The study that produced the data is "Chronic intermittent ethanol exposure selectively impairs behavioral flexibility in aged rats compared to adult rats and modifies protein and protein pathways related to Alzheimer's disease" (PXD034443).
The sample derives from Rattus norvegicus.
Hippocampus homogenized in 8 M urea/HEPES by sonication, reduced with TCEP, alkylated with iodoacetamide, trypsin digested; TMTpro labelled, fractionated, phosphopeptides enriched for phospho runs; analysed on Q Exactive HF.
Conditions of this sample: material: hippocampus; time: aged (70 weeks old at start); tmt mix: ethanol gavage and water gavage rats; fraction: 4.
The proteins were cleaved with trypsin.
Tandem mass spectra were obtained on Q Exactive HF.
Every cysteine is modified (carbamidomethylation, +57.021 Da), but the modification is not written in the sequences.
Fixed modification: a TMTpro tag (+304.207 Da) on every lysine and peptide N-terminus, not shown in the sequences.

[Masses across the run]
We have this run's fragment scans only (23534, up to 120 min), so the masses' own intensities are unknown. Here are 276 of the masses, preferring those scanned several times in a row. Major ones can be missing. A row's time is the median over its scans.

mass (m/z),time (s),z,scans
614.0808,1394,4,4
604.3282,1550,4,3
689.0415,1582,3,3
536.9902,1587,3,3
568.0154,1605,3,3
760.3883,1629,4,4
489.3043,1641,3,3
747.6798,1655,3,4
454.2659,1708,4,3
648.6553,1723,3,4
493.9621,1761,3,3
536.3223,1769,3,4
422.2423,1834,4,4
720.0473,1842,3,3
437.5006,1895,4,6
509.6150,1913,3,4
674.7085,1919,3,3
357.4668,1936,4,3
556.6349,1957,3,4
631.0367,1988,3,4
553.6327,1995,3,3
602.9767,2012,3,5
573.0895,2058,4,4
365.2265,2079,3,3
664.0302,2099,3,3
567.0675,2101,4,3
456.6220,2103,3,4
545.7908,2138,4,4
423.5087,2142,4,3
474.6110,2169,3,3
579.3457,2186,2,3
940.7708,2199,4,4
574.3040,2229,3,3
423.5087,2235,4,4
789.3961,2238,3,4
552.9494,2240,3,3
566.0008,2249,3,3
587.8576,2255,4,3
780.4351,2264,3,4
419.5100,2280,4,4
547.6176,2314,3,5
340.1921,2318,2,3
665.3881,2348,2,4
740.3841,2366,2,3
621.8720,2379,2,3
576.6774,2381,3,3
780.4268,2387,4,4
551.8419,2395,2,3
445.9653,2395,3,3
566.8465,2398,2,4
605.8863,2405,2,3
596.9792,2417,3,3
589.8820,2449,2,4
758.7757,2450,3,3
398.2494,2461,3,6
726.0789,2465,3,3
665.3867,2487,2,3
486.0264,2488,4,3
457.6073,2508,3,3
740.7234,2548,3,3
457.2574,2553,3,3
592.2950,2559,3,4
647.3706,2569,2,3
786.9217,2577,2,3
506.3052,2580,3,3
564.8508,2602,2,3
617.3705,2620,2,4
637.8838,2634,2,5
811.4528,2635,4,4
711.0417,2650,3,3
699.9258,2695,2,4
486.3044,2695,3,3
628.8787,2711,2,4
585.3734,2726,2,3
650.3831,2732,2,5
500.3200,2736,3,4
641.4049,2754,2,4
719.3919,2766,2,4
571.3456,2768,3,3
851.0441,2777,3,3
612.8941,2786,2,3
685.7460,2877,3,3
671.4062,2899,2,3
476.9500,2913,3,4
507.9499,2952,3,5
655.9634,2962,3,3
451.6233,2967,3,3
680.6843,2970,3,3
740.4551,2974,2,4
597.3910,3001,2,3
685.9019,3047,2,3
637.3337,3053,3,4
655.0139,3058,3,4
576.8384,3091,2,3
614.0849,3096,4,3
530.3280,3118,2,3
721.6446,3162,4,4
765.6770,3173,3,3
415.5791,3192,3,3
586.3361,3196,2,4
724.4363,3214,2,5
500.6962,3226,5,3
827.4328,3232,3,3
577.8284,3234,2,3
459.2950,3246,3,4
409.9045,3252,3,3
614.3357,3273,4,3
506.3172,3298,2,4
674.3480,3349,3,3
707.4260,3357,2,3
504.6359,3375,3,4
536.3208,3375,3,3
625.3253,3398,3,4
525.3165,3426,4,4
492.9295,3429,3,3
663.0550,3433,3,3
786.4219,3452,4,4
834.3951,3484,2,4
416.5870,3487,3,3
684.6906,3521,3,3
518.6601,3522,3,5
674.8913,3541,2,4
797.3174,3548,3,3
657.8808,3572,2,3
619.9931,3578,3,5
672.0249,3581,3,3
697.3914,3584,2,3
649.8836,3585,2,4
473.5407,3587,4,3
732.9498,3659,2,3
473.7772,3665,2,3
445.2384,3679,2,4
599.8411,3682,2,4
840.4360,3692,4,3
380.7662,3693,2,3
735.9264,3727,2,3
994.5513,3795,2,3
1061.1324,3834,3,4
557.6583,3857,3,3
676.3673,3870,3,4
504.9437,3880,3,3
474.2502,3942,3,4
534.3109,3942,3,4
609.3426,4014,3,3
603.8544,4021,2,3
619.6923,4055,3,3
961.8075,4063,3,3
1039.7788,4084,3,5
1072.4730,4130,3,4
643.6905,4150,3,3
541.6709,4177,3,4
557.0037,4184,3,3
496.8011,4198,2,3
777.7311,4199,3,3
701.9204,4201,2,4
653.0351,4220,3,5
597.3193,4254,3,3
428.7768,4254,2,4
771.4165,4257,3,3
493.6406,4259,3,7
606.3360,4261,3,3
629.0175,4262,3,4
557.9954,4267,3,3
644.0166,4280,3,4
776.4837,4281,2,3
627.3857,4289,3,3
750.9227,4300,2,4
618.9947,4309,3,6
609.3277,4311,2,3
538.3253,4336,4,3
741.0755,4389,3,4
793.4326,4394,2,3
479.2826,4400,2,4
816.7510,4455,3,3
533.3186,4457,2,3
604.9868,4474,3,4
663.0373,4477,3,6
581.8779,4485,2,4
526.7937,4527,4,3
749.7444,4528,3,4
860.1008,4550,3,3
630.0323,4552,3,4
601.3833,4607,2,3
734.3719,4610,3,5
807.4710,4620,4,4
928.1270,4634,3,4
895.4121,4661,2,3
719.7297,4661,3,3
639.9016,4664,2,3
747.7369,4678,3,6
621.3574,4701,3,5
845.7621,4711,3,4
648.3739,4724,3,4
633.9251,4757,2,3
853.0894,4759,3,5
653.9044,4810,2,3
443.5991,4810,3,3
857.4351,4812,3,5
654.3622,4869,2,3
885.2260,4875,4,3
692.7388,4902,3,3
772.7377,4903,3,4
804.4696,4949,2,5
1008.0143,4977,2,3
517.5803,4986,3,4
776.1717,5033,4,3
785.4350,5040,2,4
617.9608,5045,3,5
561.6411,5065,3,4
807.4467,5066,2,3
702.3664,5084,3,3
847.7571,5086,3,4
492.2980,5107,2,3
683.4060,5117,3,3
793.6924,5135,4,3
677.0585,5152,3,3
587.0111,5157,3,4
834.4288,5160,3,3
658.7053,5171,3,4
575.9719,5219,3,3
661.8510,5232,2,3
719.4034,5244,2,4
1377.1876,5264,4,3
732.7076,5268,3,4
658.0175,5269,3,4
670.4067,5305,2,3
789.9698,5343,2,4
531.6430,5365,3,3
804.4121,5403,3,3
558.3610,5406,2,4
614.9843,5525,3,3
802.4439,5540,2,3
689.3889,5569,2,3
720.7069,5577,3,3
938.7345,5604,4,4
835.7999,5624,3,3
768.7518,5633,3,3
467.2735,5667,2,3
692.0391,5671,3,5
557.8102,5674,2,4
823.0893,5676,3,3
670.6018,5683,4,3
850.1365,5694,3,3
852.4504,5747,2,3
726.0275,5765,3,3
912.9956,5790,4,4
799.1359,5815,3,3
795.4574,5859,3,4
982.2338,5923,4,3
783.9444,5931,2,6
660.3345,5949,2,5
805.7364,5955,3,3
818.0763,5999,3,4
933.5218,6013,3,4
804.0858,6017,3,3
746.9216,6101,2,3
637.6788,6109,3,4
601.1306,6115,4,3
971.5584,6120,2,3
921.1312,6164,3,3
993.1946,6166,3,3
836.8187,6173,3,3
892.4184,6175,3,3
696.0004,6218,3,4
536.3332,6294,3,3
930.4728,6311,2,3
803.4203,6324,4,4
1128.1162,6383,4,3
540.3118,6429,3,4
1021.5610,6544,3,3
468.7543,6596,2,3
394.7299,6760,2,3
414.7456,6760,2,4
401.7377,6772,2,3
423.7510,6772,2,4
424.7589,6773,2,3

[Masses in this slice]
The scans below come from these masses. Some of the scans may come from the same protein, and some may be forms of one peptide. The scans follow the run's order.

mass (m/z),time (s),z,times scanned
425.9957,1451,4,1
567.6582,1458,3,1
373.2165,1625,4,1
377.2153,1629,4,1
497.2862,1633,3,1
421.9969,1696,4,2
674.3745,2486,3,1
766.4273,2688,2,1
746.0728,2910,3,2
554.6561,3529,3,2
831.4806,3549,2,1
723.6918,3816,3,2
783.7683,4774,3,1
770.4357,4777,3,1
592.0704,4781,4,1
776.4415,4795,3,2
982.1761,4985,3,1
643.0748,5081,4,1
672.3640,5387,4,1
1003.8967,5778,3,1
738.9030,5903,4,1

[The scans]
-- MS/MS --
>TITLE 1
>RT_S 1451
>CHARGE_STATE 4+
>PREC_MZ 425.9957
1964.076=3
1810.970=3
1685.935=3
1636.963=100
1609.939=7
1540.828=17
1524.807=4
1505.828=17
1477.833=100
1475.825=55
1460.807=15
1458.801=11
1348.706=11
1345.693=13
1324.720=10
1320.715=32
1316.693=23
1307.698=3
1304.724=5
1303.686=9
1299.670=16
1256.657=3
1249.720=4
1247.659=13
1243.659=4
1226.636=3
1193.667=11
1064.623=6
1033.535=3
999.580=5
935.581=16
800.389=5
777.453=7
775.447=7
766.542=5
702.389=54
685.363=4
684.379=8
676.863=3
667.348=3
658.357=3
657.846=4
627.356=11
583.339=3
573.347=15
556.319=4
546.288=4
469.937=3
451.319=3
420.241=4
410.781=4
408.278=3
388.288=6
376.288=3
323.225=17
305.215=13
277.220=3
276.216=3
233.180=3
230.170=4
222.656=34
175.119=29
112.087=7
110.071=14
Ions assigned: 112.087 (immonium R-NH3) | 175.119 (y1) | 222.656 (y3++) | 305.215 (tag ion) | 556.319 (y4-NH3) | 573.347 (y4) | 684.379 (y5-H2O) | 685.363 (y5-NH3) | 702.389 (y5) | 800.389 (y6-NH3) | 935.581 (b3-CH4SO) | 999.580 (b3) | 1064.623 (b4-CH4SO) | 1193.667 (b5-CH4SO) | 1249.720 (y7)
Assignment: M(+15.99)KDEELRR - very strong, 99%

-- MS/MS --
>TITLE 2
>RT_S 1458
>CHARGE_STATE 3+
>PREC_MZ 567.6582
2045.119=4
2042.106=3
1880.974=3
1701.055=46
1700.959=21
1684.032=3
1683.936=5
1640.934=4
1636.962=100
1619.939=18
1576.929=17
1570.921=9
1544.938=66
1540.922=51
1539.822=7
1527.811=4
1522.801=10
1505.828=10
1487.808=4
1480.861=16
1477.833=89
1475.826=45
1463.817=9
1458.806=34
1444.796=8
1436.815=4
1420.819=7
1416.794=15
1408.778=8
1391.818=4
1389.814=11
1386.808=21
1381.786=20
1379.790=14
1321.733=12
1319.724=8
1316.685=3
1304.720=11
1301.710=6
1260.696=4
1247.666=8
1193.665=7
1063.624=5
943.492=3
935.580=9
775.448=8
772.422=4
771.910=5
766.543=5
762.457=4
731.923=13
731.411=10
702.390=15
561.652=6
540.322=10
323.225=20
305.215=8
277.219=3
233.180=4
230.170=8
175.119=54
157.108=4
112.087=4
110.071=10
Ions assigned: 112.087 (immonium R-NH3) | 157.108 (y1-H2O) | 175.119 (y1) | 305.215 (tag ion) | 561.652 (precursor-H2O+++) | 702.390 (y5) | 935.580 (b3-CH4SO) | 1193.665 (b5-CH4SO) | 1700.959 (precursor)
Assignment: M(+15.99)KDEELRR - strong, 90%

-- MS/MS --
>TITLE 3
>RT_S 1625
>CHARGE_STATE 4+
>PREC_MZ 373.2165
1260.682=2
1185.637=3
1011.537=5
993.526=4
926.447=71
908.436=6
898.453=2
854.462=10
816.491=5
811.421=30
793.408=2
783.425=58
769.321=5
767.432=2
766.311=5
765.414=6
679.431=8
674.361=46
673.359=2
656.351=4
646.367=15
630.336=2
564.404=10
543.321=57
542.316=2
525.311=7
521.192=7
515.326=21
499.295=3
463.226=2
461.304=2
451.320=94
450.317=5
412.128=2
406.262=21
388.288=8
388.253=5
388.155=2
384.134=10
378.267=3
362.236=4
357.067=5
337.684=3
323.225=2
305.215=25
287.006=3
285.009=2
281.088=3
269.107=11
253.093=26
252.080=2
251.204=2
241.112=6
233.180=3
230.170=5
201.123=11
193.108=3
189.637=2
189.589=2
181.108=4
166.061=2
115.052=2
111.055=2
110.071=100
Ions assigned: 110.071 (immonium H) | 241.112 (int HM-CO) | 253.093 (int HD) | 269.107 (int HM) | 305.215 (tag ion) | 337.684 (b3++) | 378.267 (a1) | 384.134 (int MHD) | 406.262 (b1) | 451.320 (y1) | 515.326 (a2) | 521.192 (int HMHD) | 525.311 (b2-H2O) | 543.321 (b2) | 564.404 (y2) | 646.367 (a3) | 656.351 (b3-H2O) | 674.361 (b3) | 679.431 (y3) | 783.425 (a4) | 793.408 (b4-H2O) | 811.421 (b4) | 816.491 (y4) | 898.453 (a5) | 908.436 (b5-H2O) | 926.447 (b5)
Assignment: THMHDLK - very strong, 99%

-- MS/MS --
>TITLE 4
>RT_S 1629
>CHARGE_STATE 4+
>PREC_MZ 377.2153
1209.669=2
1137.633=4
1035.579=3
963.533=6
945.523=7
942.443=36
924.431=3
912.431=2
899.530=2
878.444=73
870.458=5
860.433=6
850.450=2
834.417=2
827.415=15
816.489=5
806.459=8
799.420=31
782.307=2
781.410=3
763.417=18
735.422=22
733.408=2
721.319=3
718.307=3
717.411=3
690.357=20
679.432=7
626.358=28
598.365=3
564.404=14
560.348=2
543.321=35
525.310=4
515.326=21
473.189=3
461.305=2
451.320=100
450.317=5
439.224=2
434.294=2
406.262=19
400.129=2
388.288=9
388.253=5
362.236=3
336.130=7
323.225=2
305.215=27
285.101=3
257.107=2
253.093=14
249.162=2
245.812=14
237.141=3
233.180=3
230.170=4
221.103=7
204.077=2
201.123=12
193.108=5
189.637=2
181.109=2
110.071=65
Relative to scan 3, this peptide measures about 16.00 Da heavier. Recurring here: scan 3's b1, b2, y1, y2, y3 and y4. Shifted by that mass: that scan's b3 to 690.357, b4 to 827.415, b5 to 942.443.
Ions assigned: 110.071 (immonium H) | 253.093 (int HD) | 257.107 (int HM(+15.99)-CO) | 285.101 (int HM(+15.99)) | 305.215 (tag ion) | 400.129 (int M(+15.99)HD) | 406.262 (b1) | 434.294 (y1-NH3) | 451.320 (y1) | 515.326 (a2) | 525.310 (b2-H2O) | 543.321 (b2) | 564.404 (y2) | 626.358 (b3-CH4SO) | 679.432 (y3) | 690.357 (b3) | 763.417 (b4-CH4SO) | 799.420 (a4) | 816.489 (y4) | 827.415 (b4) | 878.444 (b5-CH4SO) | 899.530 (y5-CH4SO) | 924.431 (b5-H2O) | 942.443 (b5) | 945.523 (y5-H2O) | 963.533 (y5)
Assignment: THM(+15.99)HDLK - very strong, 99%

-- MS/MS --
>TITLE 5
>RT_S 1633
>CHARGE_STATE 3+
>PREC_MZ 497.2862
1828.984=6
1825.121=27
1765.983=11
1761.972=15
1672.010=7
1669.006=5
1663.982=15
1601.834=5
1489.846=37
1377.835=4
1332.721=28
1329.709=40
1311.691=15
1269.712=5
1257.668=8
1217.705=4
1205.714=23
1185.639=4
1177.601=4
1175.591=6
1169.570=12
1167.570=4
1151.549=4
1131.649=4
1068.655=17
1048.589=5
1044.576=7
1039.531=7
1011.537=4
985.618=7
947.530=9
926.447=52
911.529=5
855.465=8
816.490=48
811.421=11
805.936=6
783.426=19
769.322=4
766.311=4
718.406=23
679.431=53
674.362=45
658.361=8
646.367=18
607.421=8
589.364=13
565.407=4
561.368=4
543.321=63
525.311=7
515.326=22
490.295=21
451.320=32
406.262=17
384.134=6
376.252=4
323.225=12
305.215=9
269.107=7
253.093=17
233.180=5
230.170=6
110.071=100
The same neutral mass as scan 3, at another charge and at about the same time. Recurring here: that scan's b1, b2, b3, b4, b5, y1, y3 and y4.
Ions assigned: 110.071 (immonium H) | 253.093 (int HD) | 269.107 (int HM) | 305.215 (tag ion) | 384.134 (int MHD) | 406.262 (b1) | 451.320 (y1) | 515.326 (a2) | 525.311 (b2-H2O) | 543.321 (b2) | 646.367 (a3) | 674.362 (b3) | 679.431 (y3) | 783.426 (a4) | 811.421 (b4) | 816.490 (y4) | 926.447 (b5) | 947.530 (y5) | 1011.537 (a6) | 1039.531 (b6) | 1489.846 (precursor)
Assignment: THMHDLK - very strong, 99%

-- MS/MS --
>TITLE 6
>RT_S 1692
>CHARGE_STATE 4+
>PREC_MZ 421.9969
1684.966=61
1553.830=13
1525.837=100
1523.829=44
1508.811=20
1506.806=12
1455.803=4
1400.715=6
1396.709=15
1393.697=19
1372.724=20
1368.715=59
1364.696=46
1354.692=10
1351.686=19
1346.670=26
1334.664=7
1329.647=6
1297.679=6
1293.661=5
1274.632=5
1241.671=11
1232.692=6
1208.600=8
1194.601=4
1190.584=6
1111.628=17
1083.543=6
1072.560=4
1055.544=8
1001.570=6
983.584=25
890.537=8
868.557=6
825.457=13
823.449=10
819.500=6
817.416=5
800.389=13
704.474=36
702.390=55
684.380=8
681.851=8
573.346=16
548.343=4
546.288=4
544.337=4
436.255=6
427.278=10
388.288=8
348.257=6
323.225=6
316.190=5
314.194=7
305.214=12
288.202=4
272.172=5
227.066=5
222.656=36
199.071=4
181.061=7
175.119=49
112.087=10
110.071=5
Compared with scan 1, the neutral mass is about 16.00 Da lighter. Shared peaks include that scan's y1, y3++, y4 and y5. Moved by the same mass: scan 1's b3 to 983.584.
Ions assigned: 112.087 (immonium R-NH3) | 175.119 (y1) | 222.656 (y3++) | 305.214 (tag ion) | 314.194 (y2-NH3) | 427.278 (y3-NH3) | 436.255 (b1) | 573.346 (y4) | 684.380 (y5-H2O) | 702.390 (y5) | 800.389 (y6-NH3) | 817.416 (y6) | 868.557 (b2) | 983.584 (b3) | 1232.692 (y7-NH3) | 1241.671 (b5) | 1684.966 (precursor)
Assignment: MKDEELRR - very strong, 99%

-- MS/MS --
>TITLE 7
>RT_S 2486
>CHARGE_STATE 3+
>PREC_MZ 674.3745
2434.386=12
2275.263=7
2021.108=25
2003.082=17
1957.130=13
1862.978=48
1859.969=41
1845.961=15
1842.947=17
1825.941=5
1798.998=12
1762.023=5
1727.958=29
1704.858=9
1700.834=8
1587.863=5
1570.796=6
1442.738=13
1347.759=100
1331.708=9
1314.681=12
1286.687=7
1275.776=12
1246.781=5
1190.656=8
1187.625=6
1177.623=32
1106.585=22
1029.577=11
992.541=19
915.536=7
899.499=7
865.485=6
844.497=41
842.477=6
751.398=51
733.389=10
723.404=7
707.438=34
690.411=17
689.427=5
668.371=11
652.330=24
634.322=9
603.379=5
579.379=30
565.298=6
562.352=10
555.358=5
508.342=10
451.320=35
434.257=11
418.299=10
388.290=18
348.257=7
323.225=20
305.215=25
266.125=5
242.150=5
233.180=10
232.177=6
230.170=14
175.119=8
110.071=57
Ions assigned: 110.071 (immonium H) | 242.150 (int LQ) | 266.125 (int HQ) | 305.215 (tag ion) | 434.257 (b1) | 451.320 (y1) | 562.352 (y2-NH3) | 565.298 (b2) | 579.379 (y2) | 634.322 (b3-H2O) | 652.330 (b3) | 668.371 (precursor-H2O+++) | 689.427 (y3-H2O) | 690.411 (y3-NH3) | 707.438 (y3) | 723.404 (a4) | 733.389 (b4-H2O) | 751.398 (b4) | 844.497 (y4) | 915.536 (y5) | 992.541 (b6) | 1029.577 (y6) | 1106.585 (b7) | 1177.623 (b8) | 1286.687 (a9) | 1314.681 (b9) | 1442.738 (b10) | 1570.796 (b11) | 1587.863 (y11) | 2021.108 (precursor)
Assignment: EMSVLQNAHQQK - very strong, 99%

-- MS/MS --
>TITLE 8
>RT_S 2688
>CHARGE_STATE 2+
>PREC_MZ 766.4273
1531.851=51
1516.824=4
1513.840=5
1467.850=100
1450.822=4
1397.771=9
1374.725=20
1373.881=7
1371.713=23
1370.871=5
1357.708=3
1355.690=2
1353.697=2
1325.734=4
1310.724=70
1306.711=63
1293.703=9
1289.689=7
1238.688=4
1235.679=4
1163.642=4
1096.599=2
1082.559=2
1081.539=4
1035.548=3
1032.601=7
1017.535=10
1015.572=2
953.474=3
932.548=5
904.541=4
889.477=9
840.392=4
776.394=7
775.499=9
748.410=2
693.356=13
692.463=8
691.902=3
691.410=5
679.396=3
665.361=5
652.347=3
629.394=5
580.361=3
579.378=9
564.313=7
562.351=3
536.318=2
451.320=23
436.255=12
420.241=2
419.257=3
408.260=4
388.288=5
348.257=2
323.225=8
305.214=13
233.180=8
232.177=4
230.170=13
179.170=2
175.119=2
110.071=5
Ions assigned: 305.214 (tag ion) | 408.260 (a1) | 436.255 (b1) | 451.320 (y1) | 536.318 (a2) | 562.351 (y2-NH3) | 564.313 (b2) | 579.378 (y2) | 665.361 (a3) | 692.463 (y3) | 693.356 (b3) | 775.499 (y4-CH4SO) | 776.394 (b4-CH4SO) | 840.392 (b4) | 889.477 (b5-CH4SO) | 904.541 (y5-CH4SO) | 953.474 (b5) | 1017.535 (b6-CH4SO) | 1032.601 (y6-CH4SO) | 1081.539 (b6) | 1096.599 (y6) | 1531.851 (precursor)
Assignment: MQEM(+15.99)LQK - very strong, 99%

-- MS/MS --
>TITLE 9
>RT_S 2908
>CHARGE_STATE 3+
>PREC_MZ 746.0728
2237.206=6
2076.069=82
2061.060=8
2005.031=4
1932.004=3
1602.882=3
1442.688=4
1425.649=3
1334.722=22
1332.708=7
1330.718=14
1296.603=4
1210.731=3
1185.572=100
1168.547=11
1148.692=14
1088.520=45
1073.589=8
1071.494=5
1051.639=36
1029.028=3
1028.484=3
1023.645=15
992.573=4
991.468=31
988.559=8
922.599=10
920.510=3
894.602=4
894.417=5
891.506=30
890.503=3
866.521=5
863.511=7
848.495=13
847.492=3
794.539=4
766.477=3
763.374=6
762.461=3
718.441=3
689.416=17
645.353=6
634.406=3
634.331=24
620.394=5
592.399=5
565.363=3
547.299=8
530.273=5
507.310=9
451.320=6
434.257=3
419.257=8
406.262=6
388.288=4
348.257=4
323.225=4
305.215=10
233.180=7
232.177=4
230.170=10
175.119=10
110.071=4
Ions assigned: 175.119 (y1) | 305.215 (tag ion) | 530.273 (y4-NH3) | 547.299 (y4) | 634.331 (y5) | 763.374 (y6) | 794.539 (b2) | 894.417 (y7) | 894.602 (a3) | 922.599 (b3) | 991.468 (y8) | 1023.645 (a4) | 1051.639 (b4) | 1071.494 (y9-NH3) | 1088.520 (y9) | 1148.692 (b5) | 1168.547 (y10-NH3) | 1185.572 (y10) | 1296.603 (y11-H2O) | 1425.649 (y12-NH3) | 1602.882 (b9)
Assignment: GKQEPPPMESPFQR - very strong, 99%

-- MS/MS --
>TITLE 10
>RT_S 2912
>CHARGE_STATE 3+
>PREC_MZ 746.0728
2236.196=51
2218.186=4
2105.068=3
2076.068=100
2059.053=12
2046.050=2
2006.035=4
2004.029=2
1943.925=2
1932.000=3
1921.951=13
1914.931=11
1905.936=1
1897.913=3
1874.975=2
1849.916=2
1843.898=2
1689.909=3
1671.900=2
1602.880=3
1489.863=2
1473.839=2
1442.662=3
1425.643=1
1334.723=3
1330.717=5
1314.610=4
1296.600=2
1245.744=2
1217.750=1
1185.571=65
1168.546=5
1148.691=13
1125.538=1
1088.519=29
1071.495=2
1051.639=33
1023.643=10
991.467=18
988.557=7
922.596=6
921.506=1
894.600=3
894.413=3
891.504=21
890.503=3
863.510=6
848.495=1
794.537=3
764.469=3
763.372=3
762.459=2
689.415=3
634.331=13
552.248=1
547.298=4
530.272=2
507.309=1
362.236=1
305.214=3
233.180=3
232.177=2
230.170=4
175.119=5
Same precursor as scan 9 and at about the same time. The peaks in common include scan 9's y1, y4, y5, y6, y7, y8, y9 and y10.
Ions assigned: 175.119 (y1) | 305.214 (tag ion) | 362.236 (b1) | 530.272 (y4-NH3) | 547.298 (y4) | 552.248 (int PPPME) | 634.331 (y5) | 763.372 (y6) | 794.537 (b2) | 894.413 (y7) | 894.600 (a3) | 922.596 (b3) | 991.467 (y8) | 1023.643 (a4) | 1051.639 (b4) | 1071.495 (y9-NH3) | 1088.519 (y9) | 1148.691 (b5) | 1168.546 (y10-NH3) | 1185.571 (y10) | 1217.750 (a6) | 1245.744 (b6) | 1296.600 (y11-H2O) | 1314.610 (y11) | 1425.643 (y12-NH3) | 1442.662 (y12) | 1473.839 (b8) | 1602.880 (b9) | 1671.900 (b10-H2O) | 1689.909 (b10) | 1874.975 (y13) | 2236.196 (precursor)
Assignment: GKQEPPPMESPFQR - very strong, 99%

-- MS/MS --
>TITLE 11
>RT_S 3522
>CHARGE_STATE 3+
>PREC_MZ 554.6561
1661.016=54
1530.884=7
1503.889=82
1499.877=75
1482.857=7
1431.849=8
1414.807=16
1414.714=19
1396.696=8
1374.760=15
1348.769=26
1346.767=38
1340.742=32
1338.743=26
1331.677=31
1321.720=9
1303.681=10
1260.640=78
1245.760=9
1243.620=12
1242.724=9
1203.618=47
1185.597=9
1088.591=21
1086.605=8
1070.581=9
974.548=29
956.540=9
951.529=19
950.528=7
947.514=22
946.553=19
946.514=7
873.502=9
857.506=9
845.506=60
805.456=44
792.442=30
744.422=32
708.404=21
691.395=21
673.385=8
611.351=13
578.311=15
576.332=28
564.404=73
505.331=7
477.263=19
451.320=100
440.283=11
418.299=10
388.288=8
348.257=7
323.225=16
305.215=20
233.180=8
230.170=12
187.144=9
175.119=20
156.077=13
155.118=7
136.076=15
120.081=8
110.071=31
Ions assigned: 305.215 (tag ion) | 451.320 (y1) | 477.263 (b2) | 576.332 (b3) | 611.351 (y2) | 673.385 (b4) | 708.404 (y3) | 744.422 (b5) | 805.456 (y4) | 857.506 (b6)
Assignment: GDVPALPPCK - very strong, 99%

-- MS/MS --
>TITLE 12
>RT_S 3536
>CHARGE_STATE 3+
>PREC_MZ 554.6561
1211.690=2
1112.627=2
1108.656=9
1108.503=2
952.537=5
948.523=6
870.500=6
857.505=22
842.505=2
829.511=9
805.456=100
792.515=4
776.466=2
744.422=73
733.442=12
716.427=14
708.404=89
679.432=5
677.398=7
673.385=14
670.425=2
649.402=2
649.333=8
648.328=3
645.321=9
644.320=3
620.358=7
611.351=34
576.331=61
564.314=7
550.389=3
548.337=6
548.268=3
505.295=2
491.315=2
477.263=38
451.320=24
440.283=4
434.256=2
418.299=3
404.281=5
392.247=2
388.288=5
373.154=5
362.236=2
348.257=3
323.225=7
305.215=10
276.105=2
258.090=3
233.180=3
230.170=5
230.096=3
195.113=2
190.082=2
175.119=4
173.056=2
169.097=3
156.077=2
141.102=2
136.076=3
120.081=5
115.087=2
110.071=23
Same precursor as scan 11 and at about the same time. Recurring here: that scan's b3, b4, b5, b6, y1, y2, y3 and y4.
Ions assigned: 141.102 (int PA-CO) | 169.097 (int PA) | 195.113 (int PP) | 230.096 (int PC-CO) | 258.090 (int PC) | 305.215 (tag ion) | 362.236 (b1) | 451.320 (y1) | 477.263 (b2) | 548.337 (a3) | 576.331 (b3) | 611.351 (y2) | 673.385 (b4) | 708.404 (y3) | 716.427 (a5) | 744.422 (b5) | 805.456 (y4) | 829.511 (a6) | 857.505 (b6)
Assignment: GDVPALPPCK - very strong, 99%

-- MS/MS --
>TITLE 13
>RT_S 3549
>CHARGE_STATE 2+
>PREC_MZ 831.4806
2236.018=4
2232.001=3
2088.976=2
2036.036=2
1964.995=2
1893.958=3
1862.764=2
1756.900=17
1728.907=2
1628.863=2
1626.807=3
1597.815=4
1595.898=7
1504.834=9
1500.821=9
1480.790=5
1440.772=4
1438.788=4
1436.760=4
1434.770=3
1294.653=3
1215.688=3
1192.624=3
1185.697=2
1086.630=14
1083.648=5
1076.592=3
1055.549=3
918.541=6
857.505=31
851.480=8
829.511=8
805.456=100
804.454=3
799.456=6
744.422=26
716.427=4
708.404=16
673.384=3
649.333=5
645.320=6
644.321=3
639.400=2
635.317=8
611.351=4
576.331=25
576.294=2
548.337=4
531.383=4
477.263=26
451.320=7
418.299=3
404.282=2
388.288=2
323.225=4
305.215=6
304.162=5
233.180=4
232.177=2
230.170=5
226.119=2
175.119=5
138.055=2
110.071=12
Same neutral mass as scan 11, in a different charge state and at about the same time. The peaks in common include that scan's b3, b4, b5, b6, y1, y2, y3 and y4.
Ions assigned: 305.215 (tag ion) | 451.320 (y1) | 477.263 (b2) | 548.337 (a3) | 576.331 (b3) | 611.351 (y2) | 673.384 (b4) | 708.404 (y3) | 716.427 (a5) | 744.422 (b5) | 805.456 (y4) | 829.511 (a6) | 857.505 (b6) | 918.541 (y5) | 1086.630 (y7) | 1185.697 (y8)
Assignment: GDVPALPPCK - very strong, 99%
Likely co-fragmented peptide: MQSKPGEDFEHAALVPQPDTSK (4+, m/z 831.95): 639.400 (y3) | 851.480 (y5) | 1076.592 (y7) | 1083.648 (b4) | 1628.863 (b9)

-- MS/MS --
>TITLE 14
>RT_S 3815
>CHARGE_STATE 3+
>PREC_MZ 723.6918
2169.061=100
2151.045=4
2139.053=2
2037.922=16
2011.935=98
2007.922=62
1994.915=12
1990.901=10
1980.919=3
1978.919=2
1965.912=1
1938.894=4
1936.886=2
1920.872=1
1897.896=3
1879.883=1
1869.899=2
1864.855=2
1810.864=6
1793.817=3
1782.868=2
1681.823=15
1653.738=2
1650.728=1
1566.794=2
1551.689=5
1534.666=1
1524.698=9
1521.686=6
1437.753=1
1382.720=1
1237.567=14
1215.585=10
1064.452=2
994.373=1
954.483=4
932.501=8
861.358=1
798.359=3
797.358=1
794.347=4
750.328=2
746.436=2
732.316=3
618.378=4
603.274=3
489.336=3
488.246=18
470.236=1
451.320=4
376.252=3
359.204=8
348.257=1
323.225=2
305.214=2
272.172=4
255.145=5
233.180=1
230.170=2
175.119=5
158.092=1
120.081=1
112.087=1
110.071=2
Ions assigned: 112.087 (immonium R-NH3) | 158.092 (y1-NH3) | 175.119 (y1) | 255.145 (y2-NH3) | 272.172 (y2) | 305.214 (tag ion) | 348.257 (a1) | 359.204 (y3) | 376.252 (b1) | 470.236 (y4-H2O) | 488.246 (y4) | 489.336 (b2) | 603.274 (y5) | 618.378 (b3) | 732.316 (y6) | 746.436 (b4) | 861.358 (y7) | 954.483 (b6) | 1215.585 (y10) | 1437.753 (b10) | 1534.666 (y13-NH3) | 1551.689 (y13) | 1566.794 (b11) | 1681.823 (b12) | 1782.868 (a13) | 1793.817 (y15) | 1810.864 (b13) | 1869.899 (a14) | 1879.883 (b14-H2O) | 1897.896 (b14) | 2169.061 (precursor)
Assignment: AIEQADLLQEEDESPR, carrying a sodium ion in place of a proton (+21.982 Da) at an undetermined site - strong, 90%

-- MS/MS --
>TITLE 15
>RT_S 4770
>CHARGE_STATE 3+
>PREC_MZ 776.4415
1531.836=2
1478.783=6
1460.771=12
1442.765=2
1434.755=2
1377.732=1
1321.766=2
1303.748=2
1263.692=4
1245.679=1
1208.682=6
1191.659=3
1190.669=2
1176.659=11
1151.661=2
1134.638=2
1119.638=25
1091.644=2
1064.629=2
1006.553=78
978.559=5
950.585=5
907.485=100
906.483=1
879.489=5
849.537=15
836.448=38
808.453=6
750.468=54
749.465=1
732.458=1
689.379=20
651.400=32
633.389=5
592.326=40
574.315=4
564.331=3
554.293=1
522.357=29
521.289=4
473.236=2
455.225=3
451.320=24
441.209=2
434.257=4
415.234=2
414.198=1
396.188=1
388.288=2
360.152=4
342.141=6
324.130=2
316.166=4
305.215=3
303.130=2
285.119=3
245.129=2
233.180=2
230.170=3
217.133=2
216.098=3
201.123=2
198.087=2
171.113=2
Ions assigned: 171.113 (int AV) | 198.087 (int NT-H2O) | 201.123 (int TV) | 216.098 (int NT) | 217.133 (int PF-CO) | 245.129 (int PF) | 285.119 (int SNT-H2O) | 303.130 (int SNT) | 305.215 (tag ion) | 316.166 (int APF) | 360.152 (int GSNT) | 415.234 (int PFAV) | 434.257 (b1) | 451.320 (y1) | 521.289 (b2) | 522.357 (y2) | 564.331 (a3) | 574.315 (b3-H2O) | 592.326 (b3) | 633.389 (y3-H2O) | 651.400 (y3) | 689.379 (b4) | 732.458 (y4-H2O) | 750.468 (y4) | 808.453 (a5) | 836.448 (b5) | 849.537 (y5) | 879.489 (a6) | 907.485 (b6) | 950.585 (y6) | 978.559 (a7) | 1006.553 (b7) | 1064.629 (y7) | 1091.644 (a8) | 1119.638 (b8) | 1134.638 (y8-NH3) | 1151.661 (y8) | 1176.659 (b9) | 1190.669 (y9-H2O) | 1191.659 (y9-NH3) | 1208.682 (y9) | 1245.679 (b10-H2O) | 1263.692 (b10) | 1303.748 (y10-H2O) | 1321.766 (y10) | 1377.732 (b11) | 1460.771 (b12-H2O) | 1478.783 (b12)
Assignment: ESAPFAVIGSNTVVEAK - very strong, 99%

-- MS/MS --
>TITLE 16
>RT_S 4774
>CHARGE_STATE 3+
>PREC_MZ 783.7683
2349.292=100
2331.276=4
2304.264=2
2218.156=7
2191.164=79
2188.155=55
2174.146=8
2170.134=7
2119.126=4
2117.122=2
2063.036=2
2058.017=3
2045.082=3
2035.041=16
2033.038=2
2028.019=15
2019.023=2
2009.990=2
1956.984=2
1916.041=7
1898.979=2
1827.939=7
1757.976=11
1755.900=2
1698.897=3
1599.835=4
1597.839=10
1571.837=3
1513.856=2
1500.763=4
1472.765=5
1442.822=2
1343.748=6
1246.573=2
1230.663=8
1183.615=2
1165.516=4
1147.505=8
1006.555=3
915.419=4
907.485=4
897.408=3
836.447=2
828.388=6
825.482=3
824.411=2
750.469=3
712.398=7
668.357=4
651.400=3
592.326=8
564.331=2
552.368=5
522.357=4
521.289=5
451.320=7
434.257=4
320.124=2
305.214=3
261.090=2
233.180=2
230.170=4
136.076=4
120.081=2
Ions assigned: no ion series assigned
Assignment: no confident match

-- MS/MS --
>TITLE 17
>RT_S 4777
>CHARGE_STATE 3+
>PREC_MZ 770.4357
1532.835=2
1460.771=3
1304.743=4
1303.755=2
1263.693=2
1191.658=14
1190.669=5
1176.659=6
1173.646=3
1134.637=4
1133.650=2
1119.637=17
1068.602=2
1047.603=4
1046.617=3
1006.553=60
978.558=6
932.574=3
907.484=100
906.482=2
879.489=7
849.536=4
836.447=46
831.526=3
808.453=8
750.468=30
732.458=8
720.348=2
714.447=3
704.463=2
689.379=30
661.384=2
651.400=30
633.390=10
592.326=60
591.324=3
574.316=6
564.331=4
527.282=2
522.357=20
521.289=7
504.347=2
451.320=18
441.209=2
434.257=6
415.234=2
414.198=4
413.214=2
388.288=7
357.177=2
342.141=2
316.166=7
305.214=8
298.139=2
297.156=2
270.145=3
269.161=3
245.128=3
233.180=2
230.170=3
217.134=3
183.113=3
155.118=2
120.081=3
Relative to scan 15, the neutral mass is about 18.02 Da lighter. Shared peaks include scan 15's b8, b9, b10, y1, y2, y3, y4 and y5. Moved by the same mass: scan 15's b12 to 1460.771, y6 to 932.574, y7 to 1046.617, y8 to 1133.650, y9 to 1190.669.
Ions assigned: 120.081 (immonium F) | 155.118 (int T(-18.01)V-CO) | 183.113 (int T(-18.01)V) | 217.134 (int PF-CO) | 245.128 (int PF) | 297.156 (int NT(-18.01)V) | 305.214 (tag ion) | 316.166 (int APF) | 342.141 (int GSNT(-18.01)) | 415.234 (int PFAV) | 434.257 (b1) | 451.320 (y1) | 504.347 (y2-H2O) | 521.289 (b2) | 522.357 (y2) | 564.331 (a3) | 574.316 (b3-H2O) | 592.326 (b3) | 633.390 (y3-H2O) | 651.400 (y3) | 661.384 (a4) | 689.379 (b4) | 732.458 (y4-H2O) | 750.468 (y4) | 808.453 (a5) | 831.526 (y5-H2O) | 836.447 (b5) | 849.536 (y5) | 879.489 (a6) | 907.484 (b6) | 932.574 (y6) | 978.558 (a7) | 1006.553 (b7) | 1046.617 (y7) | 1119.637 (b8) | 1133.650 (y8) | 1173.646 (y9-NH3) | 1176.659 (b9) | 1190.669 (y9) | 1263.693 (b10) | 1303.755 (y10) | 1460.771 (b12)
Assignment: ESAPFAVIGSNT(-18.01)VVEAK - strong, 85%

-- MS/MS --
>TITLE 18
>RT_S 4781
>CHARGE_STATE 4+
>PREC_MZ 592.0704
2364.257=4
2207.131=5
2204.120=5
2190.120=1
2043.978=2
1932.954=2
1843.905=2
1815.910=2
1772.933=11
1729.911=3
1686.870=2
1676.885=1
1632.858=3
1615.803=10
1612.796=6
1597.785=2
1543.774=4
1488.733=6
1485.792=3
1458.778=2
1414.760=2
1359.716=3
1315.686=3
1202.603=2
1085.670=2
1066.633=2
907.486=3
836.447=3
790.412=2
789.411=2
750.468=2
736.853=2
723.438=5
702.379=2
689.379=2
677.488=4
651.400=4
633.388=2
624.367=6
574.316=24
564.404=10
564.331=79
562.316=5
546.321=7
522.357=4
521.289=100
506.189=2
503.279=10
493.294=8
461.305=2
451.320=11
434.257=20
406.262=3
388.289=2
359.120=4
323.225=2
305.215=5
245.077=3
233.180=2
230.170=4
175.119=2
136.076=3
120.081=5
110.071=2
Ions assigned: no ion series assigned
Assignment: no confident match

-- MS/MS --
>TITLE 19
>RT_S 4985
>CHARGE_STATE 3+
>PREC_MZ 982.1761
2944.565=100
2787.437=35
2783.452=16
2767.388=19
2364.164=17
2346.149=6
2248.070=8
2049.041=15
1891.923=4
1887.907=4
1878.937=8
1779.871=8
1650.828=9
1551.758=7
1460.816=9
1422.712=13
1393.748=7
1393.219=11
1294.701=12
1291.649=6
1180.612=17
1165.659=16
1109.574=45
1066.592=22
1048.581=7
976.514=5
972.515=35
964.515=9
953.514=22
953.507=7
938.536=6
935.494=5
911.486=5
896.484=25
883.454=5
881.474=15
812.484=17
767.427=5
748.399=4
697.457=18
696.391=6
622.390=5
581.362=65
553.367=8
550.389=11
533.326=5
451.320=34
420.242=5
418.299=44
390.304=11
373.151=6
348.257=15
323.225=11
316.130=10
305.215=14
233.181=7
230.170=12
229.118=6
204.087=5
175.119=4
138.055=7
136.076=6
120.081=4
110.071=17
Ions assigned: 110.071 (immonium H) | 120.081 (immonium F) | 136.076 (immonium Y) | 229.118 (int VE) | 305.215 (tag ion) | 316.130 (int PW(+31.99)) | 373.151 (int PW(+31.99)G) | 390.304 (a1) | 418.299 (b1) | 451.320 (y1) | 550.389 (y2) | 553.367 (a2) | 581.362 (b2) | 697.457 (y3) | 812.484 (y4) | 896.484 (b4) | 935.494 (b5-H2O) | 953.507 (b5) | 972.515 (y5) | 1048.581 (b6-H2O) | 1066.592 (b6) | 1109.574 (y6) | 1165.659 (b7) | 1180.612 (y7) | 1291.649 (y8-NH3) | 1294.701 (b8) | 1422.712 (y9) | 1551.758 (y10) | 1650.828 (y11) | 1779.871 (y12) | 1878.937 (y13) | 2049.041 (y15) | 2248.070 (b16) | 2346.149 (y17-H2O) | 2364.164 (y17)
Assignment: LYPW(+31.99)GIVEVENQAHCDFVK - strong, 90%

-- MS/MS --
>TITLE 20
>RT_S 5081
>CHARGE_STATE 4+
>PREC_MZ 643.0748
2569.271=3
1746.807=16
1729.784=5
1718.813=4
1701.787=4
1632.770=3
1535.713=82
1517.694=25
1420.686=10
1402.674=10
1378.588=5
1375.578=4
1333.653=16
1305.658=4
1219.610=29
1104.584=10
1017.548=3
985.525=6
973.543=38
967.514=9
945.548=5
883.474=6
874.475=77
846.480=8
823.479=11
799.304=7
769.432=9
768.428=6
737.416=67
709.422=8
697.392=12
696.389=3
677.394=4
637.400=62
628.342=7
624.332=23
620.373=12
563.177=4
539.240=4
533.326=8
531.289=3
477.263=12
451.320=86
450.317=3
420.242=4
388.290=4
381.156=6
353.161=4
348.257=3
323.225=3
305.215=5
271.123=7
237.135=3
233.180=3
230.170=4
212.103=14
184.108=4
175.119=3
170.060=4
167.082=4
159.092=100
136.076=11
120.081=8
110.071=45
Ions assigned: 110.071 (immonium H) | 120.081 (immonium F) | 159.092 (immonium W) | 184.108 (int PN-CO) | 212.103 (int PN) | 237.135 (int HV) | 305.215 (tag ion) | 451.320 (y1) | 477.263 (b2) | 620.373 (y2-NH3) | 624.332 (b3) | 637.400 (y2) | 709.422 (a4) | 737.416 (b4) | 823.479 (y3) | 846.480 (a5) | 874.475 (b5) | 945.548 (a6) | 973.543 (b6) | 1017.548 (y5-NH3) | 1104.584 (b7) | 1219.610 (b8) | 1305.658 (a9) | 1333.653 (b9) | 1402.674 (b10-H2O) | 1420.686 (b10) | 1517.694 (b11-H2O) | 1535.713 (b11) | 1632.770 (b12) | 1718.813 (a13) | 1729.784 (b13-NH3) | 1746.807 (b13) | 2569.271 (precursor)
Assignment: GDFIHVMDNSDPNWWK - very strong, 99%

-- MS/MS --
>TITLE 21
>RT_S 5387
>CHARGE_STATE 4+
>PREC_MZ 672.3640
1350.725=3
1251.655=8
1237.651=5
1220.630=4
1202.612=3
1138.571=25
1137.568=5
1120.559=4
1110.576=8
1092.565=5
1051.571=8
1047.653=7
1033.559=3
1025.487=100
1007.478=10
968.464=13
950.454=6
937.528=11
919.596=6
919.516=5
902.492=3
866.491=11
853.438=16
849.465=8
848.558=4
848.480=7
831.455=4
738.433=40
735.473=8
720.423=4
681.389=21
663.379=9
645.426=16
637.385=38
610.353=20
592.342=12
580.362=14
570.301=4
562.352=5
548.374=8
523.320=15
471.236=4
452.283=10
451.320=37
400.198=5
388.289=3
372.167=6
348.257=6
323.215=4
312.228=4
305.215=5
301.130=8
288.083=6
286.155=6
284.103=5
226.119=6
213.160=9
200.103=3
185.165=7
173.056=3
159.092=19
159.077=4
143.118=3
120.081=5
Ions assigned: 120.081 (immonium F) | 159.077 (int AS) | 159.092 (immonium W) | 173.056 (int GD) | 185.165 (int IV-CO) | 200.103 (int AQ) | 213.160 (int IV) | 286.155 (int VW) | 288.083 (int GDD) | 301.130 (int WN) | 305.215 (tag ion) | 312.228 (int IVV) | 372.167 (int WNA) | 400.198 (int VWN) | 451.320 (y1) | 452.283 (b1) | 471.236 (int VWNA) | 523.320 (b2) | 562.352 (y2-H2O) | 580.362 (y2) | 592.342 (b3-H2O) | 610.353 (b3) | 637.385 (y3) | 663.379 (b4-H2O) | 681.389 (b4) | 720.423 (y4-H2O) | 738.433 (y4) | 848.480 (y5-H2O) | 849.465 (y5-NH3) | 853.438 (b6) | 866.491 (y5) | 919.516 (y6-H2O) | 937.528 (y6) | 950.454 (b7-H2O) | 968.464 (b7) | 1007.478 (b8-H2O) | 1025.487 (b8) | 1033.559 (y7-H2O) | 1051.571 (y7) | 1110.576 (a9) | 1120.559 (b9-H2O) | 1138.571 (b9) | 1220.630 (y8-NH3) | 1237.651 (y8) | 1251.655 (b10) | 1350.725 (b11)
Assignment: FASAGDDGIIVVWNAQTGEK - very strong, 99%
Likely co-fragmented peptide: LLFGIAQPQVPPK (3+, m/z 672.75): 548.374 (y2) | 645.426 (y3) | 735.473 (b4) | 848.558 (b5) | 919.596 (b6) | 1047.653 (b7)

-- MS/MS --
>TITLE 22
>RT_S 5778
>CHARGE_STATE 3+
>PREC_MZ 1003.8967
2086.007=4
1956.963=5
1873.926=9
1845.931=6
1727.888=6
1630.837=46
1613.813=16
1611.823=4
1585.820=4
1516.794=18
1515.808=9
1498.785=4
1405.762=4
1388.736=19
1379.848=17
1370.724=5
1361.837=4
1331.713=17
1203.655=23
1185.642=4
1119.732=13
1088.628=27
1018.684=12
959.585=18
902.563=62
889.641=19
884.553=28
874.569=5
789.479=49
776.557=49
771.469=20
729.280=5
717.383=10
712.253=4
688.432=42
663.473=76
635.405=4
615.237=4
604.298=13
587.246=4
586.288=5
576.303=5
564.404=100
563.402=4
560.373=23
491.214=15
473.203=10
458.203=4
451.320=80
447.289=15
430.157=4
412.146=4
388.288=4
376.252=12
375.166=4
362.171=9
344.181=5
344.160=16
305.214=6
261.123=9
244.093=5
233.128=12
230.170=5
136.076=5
Ions assigned: 136.076 (immonium Y) | 233.128 (int PY-CO) | 244.093 (int DQ) | 261.123 (int PY) | 305.214 (tag ion) | 344.160 (int PYT-H2O) | 344.181 (int TEL) | 362.171 (int PYT) | 375.166 (int NPY) | 376.252 (b1) | 430.157 (int GEDQ) | 447.289 (b2) | 451.320 (y1) | 491.214 (int PYTE) | 560.373 (b3) | 564.404 (y2) | 604.298 (int PYTEL) | 663.473 (y3) | 688.432 (b4) | 717.383 (int PYTELL) | 771.469 (b5-H2O) | 776.557 (y4) | 789.479 (b5) | 874.569 (a6) | 884.553 (b6-H2O) | 889.641 (y5) | 902.563 (b6) | 959.585 (b7) | 1018.684 (y6) | 1088.628 (b8) | 1119.732 (y7) | 1185.642 (b9-H2O) | 1203.655 (b9) | 1331.713 (b10) | 1361.837 (y9-H2O) | 1370.724 (b11-H2O) | 1379.848 (y9) | 1388.736 (b11) | 1498.785 (b12-H2O) | 1516.794 (b12) | 1613.813 (b13-NH3) | 1630.837 (b13) | 1727.888 (b14) | 1873.926 (b15-NH3)
Assignment: AALQTIGEDQGQNPYTELLVLK - very strong, 99%

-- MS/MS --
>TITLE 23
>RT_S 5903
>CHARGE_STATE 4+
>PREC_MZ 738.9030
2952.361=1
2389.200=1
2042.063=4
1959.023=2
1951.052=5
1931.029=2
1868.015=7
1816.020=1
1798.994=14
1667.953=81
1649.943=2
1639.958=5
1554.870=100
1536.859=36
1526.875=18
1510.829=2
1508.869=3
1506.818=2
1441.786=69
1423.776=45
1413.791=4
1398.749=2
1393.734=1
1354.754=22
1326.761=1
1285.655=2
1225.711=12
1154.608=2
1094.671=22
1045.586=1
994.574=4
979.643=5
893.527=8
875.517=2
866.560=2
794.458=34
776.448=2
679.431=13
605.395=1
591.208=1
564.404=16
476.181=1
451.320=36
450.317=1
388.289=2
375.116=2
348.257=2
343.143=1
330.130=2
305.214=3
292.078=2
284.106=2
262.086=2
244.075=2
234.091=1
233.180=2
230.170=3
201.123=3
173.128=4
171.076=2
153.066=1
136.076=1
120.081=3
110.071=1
Ions assigned: 173.128 (int SL-CO) | 201.123 (int SL) | 234.091 (int CT-CO) | 244.075 (int CT-H2O) | 262.086 (int CT) | 292.078 (int MC) | 305.214 (tag ion) | 330.130 (int VDD) | 451.320 (y1) | 476.181 (int CTVD) | 564.404 (y2) | 679.431 (y3) | 776.448 (y4-H2O) | 794.458 (y4) | 866.560 (b2) | 875.517 (y5-H2O) | 893.527 (y5) | 979.643 (b3) | 994.574 (y6) | 1094.671 (b4) | 1154.608 (y7) | 1225.711 (b5) | 1285.655 (y8) | 1326.761 (a6) | 1354.754 (b6) | 1413.791 (a7) | 1423.776 (b7-H2O) | 1441.786 (b7) | 1526.875 (a8) | 1536.859 (b8-H2O) | 1554.870 (b8) | 1639.958 (a9) | 1649.943 (b9-H2O) | 1667.953 (b9) | 1798.994 (b10) | 1931.029 (a11) | 1959.023 (b11) | 2042.063 (b12-H2O) | 2389.200 (b15)
Assignment: EKIDMESLLMCTVDDLK - very strong, 99%

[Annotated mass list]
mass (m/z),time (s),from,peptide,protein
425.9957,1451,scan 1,M(+15.99)KDEELRR,Septin5
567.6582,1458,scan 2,M(+15.99)KDEELRR,Septin5
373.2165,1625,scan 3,THMHDLK,Septin5
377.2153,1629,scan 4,THM(+15.99)HDLK,Septin5
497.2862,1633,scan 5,THMHDLK,Septin5
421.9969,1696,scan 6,MKDEELRR,Septin5
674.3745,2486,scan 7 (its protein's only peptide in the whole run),EMSVLQNAHQQK,Trip11 (rests on one peptide)
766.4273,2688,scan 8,MQEM(+15.99)LQK,Septin5
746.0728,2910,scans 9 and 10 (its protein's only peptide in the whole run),GKQEPPPMESPFQR,Trpv2 (rests on one peptide)
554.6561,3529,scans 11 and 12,GDVPALPPCK,Pmpcb
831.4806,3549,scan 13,GDVPALPPCK,Pmpcb
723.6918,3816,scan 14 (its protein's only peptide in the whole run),AIEQADLLQEEDESPR + a sodium ion in place of a proton (+21.982 Da) (site open),AP complex subunit sigma (A6J051) (rests on one peptide)
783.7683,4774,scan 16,not assigned,-
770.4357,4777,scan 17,ESAPFAVIGSNT(-18.01)VVEAK,Septin5
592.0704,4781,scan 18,not assigned,-
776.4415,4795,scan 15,ESAPFAVIGSNTVVEAK,Septin5
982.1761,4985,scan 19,LYPW(+31.99)GIVEVENQAHCDFVK,Septin5
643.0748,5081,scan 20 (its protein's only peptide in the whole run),GDFIHVMDNSDPNWWK,Grb2 (rests on one peptide)
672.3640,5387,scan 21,FASAGDDGIIVVWNAQTGEK,Wdr41
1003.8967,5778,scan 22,AALQTIGEDQGQNPYTELLVLK,Wdr41
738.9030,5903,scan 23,EKIDMESLLMCTVDDLK,Sec23ip

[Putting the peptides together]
- Scans 1, 2, 3, 4, 5, 6, 8, 15, 17 and 19: 5 peptides of Septin-5 (Septin5, Q9JJM9). These scans cover residues 240-256, 264-282, 290-296 and 347-361 of its 369 residues.
- Scans 21 and 22: 2 peptides of WD repeat-containing protein 41 (Wdr41, B2RYI7). These scans cover residues 19-40 and 57-76 of its 460 residues.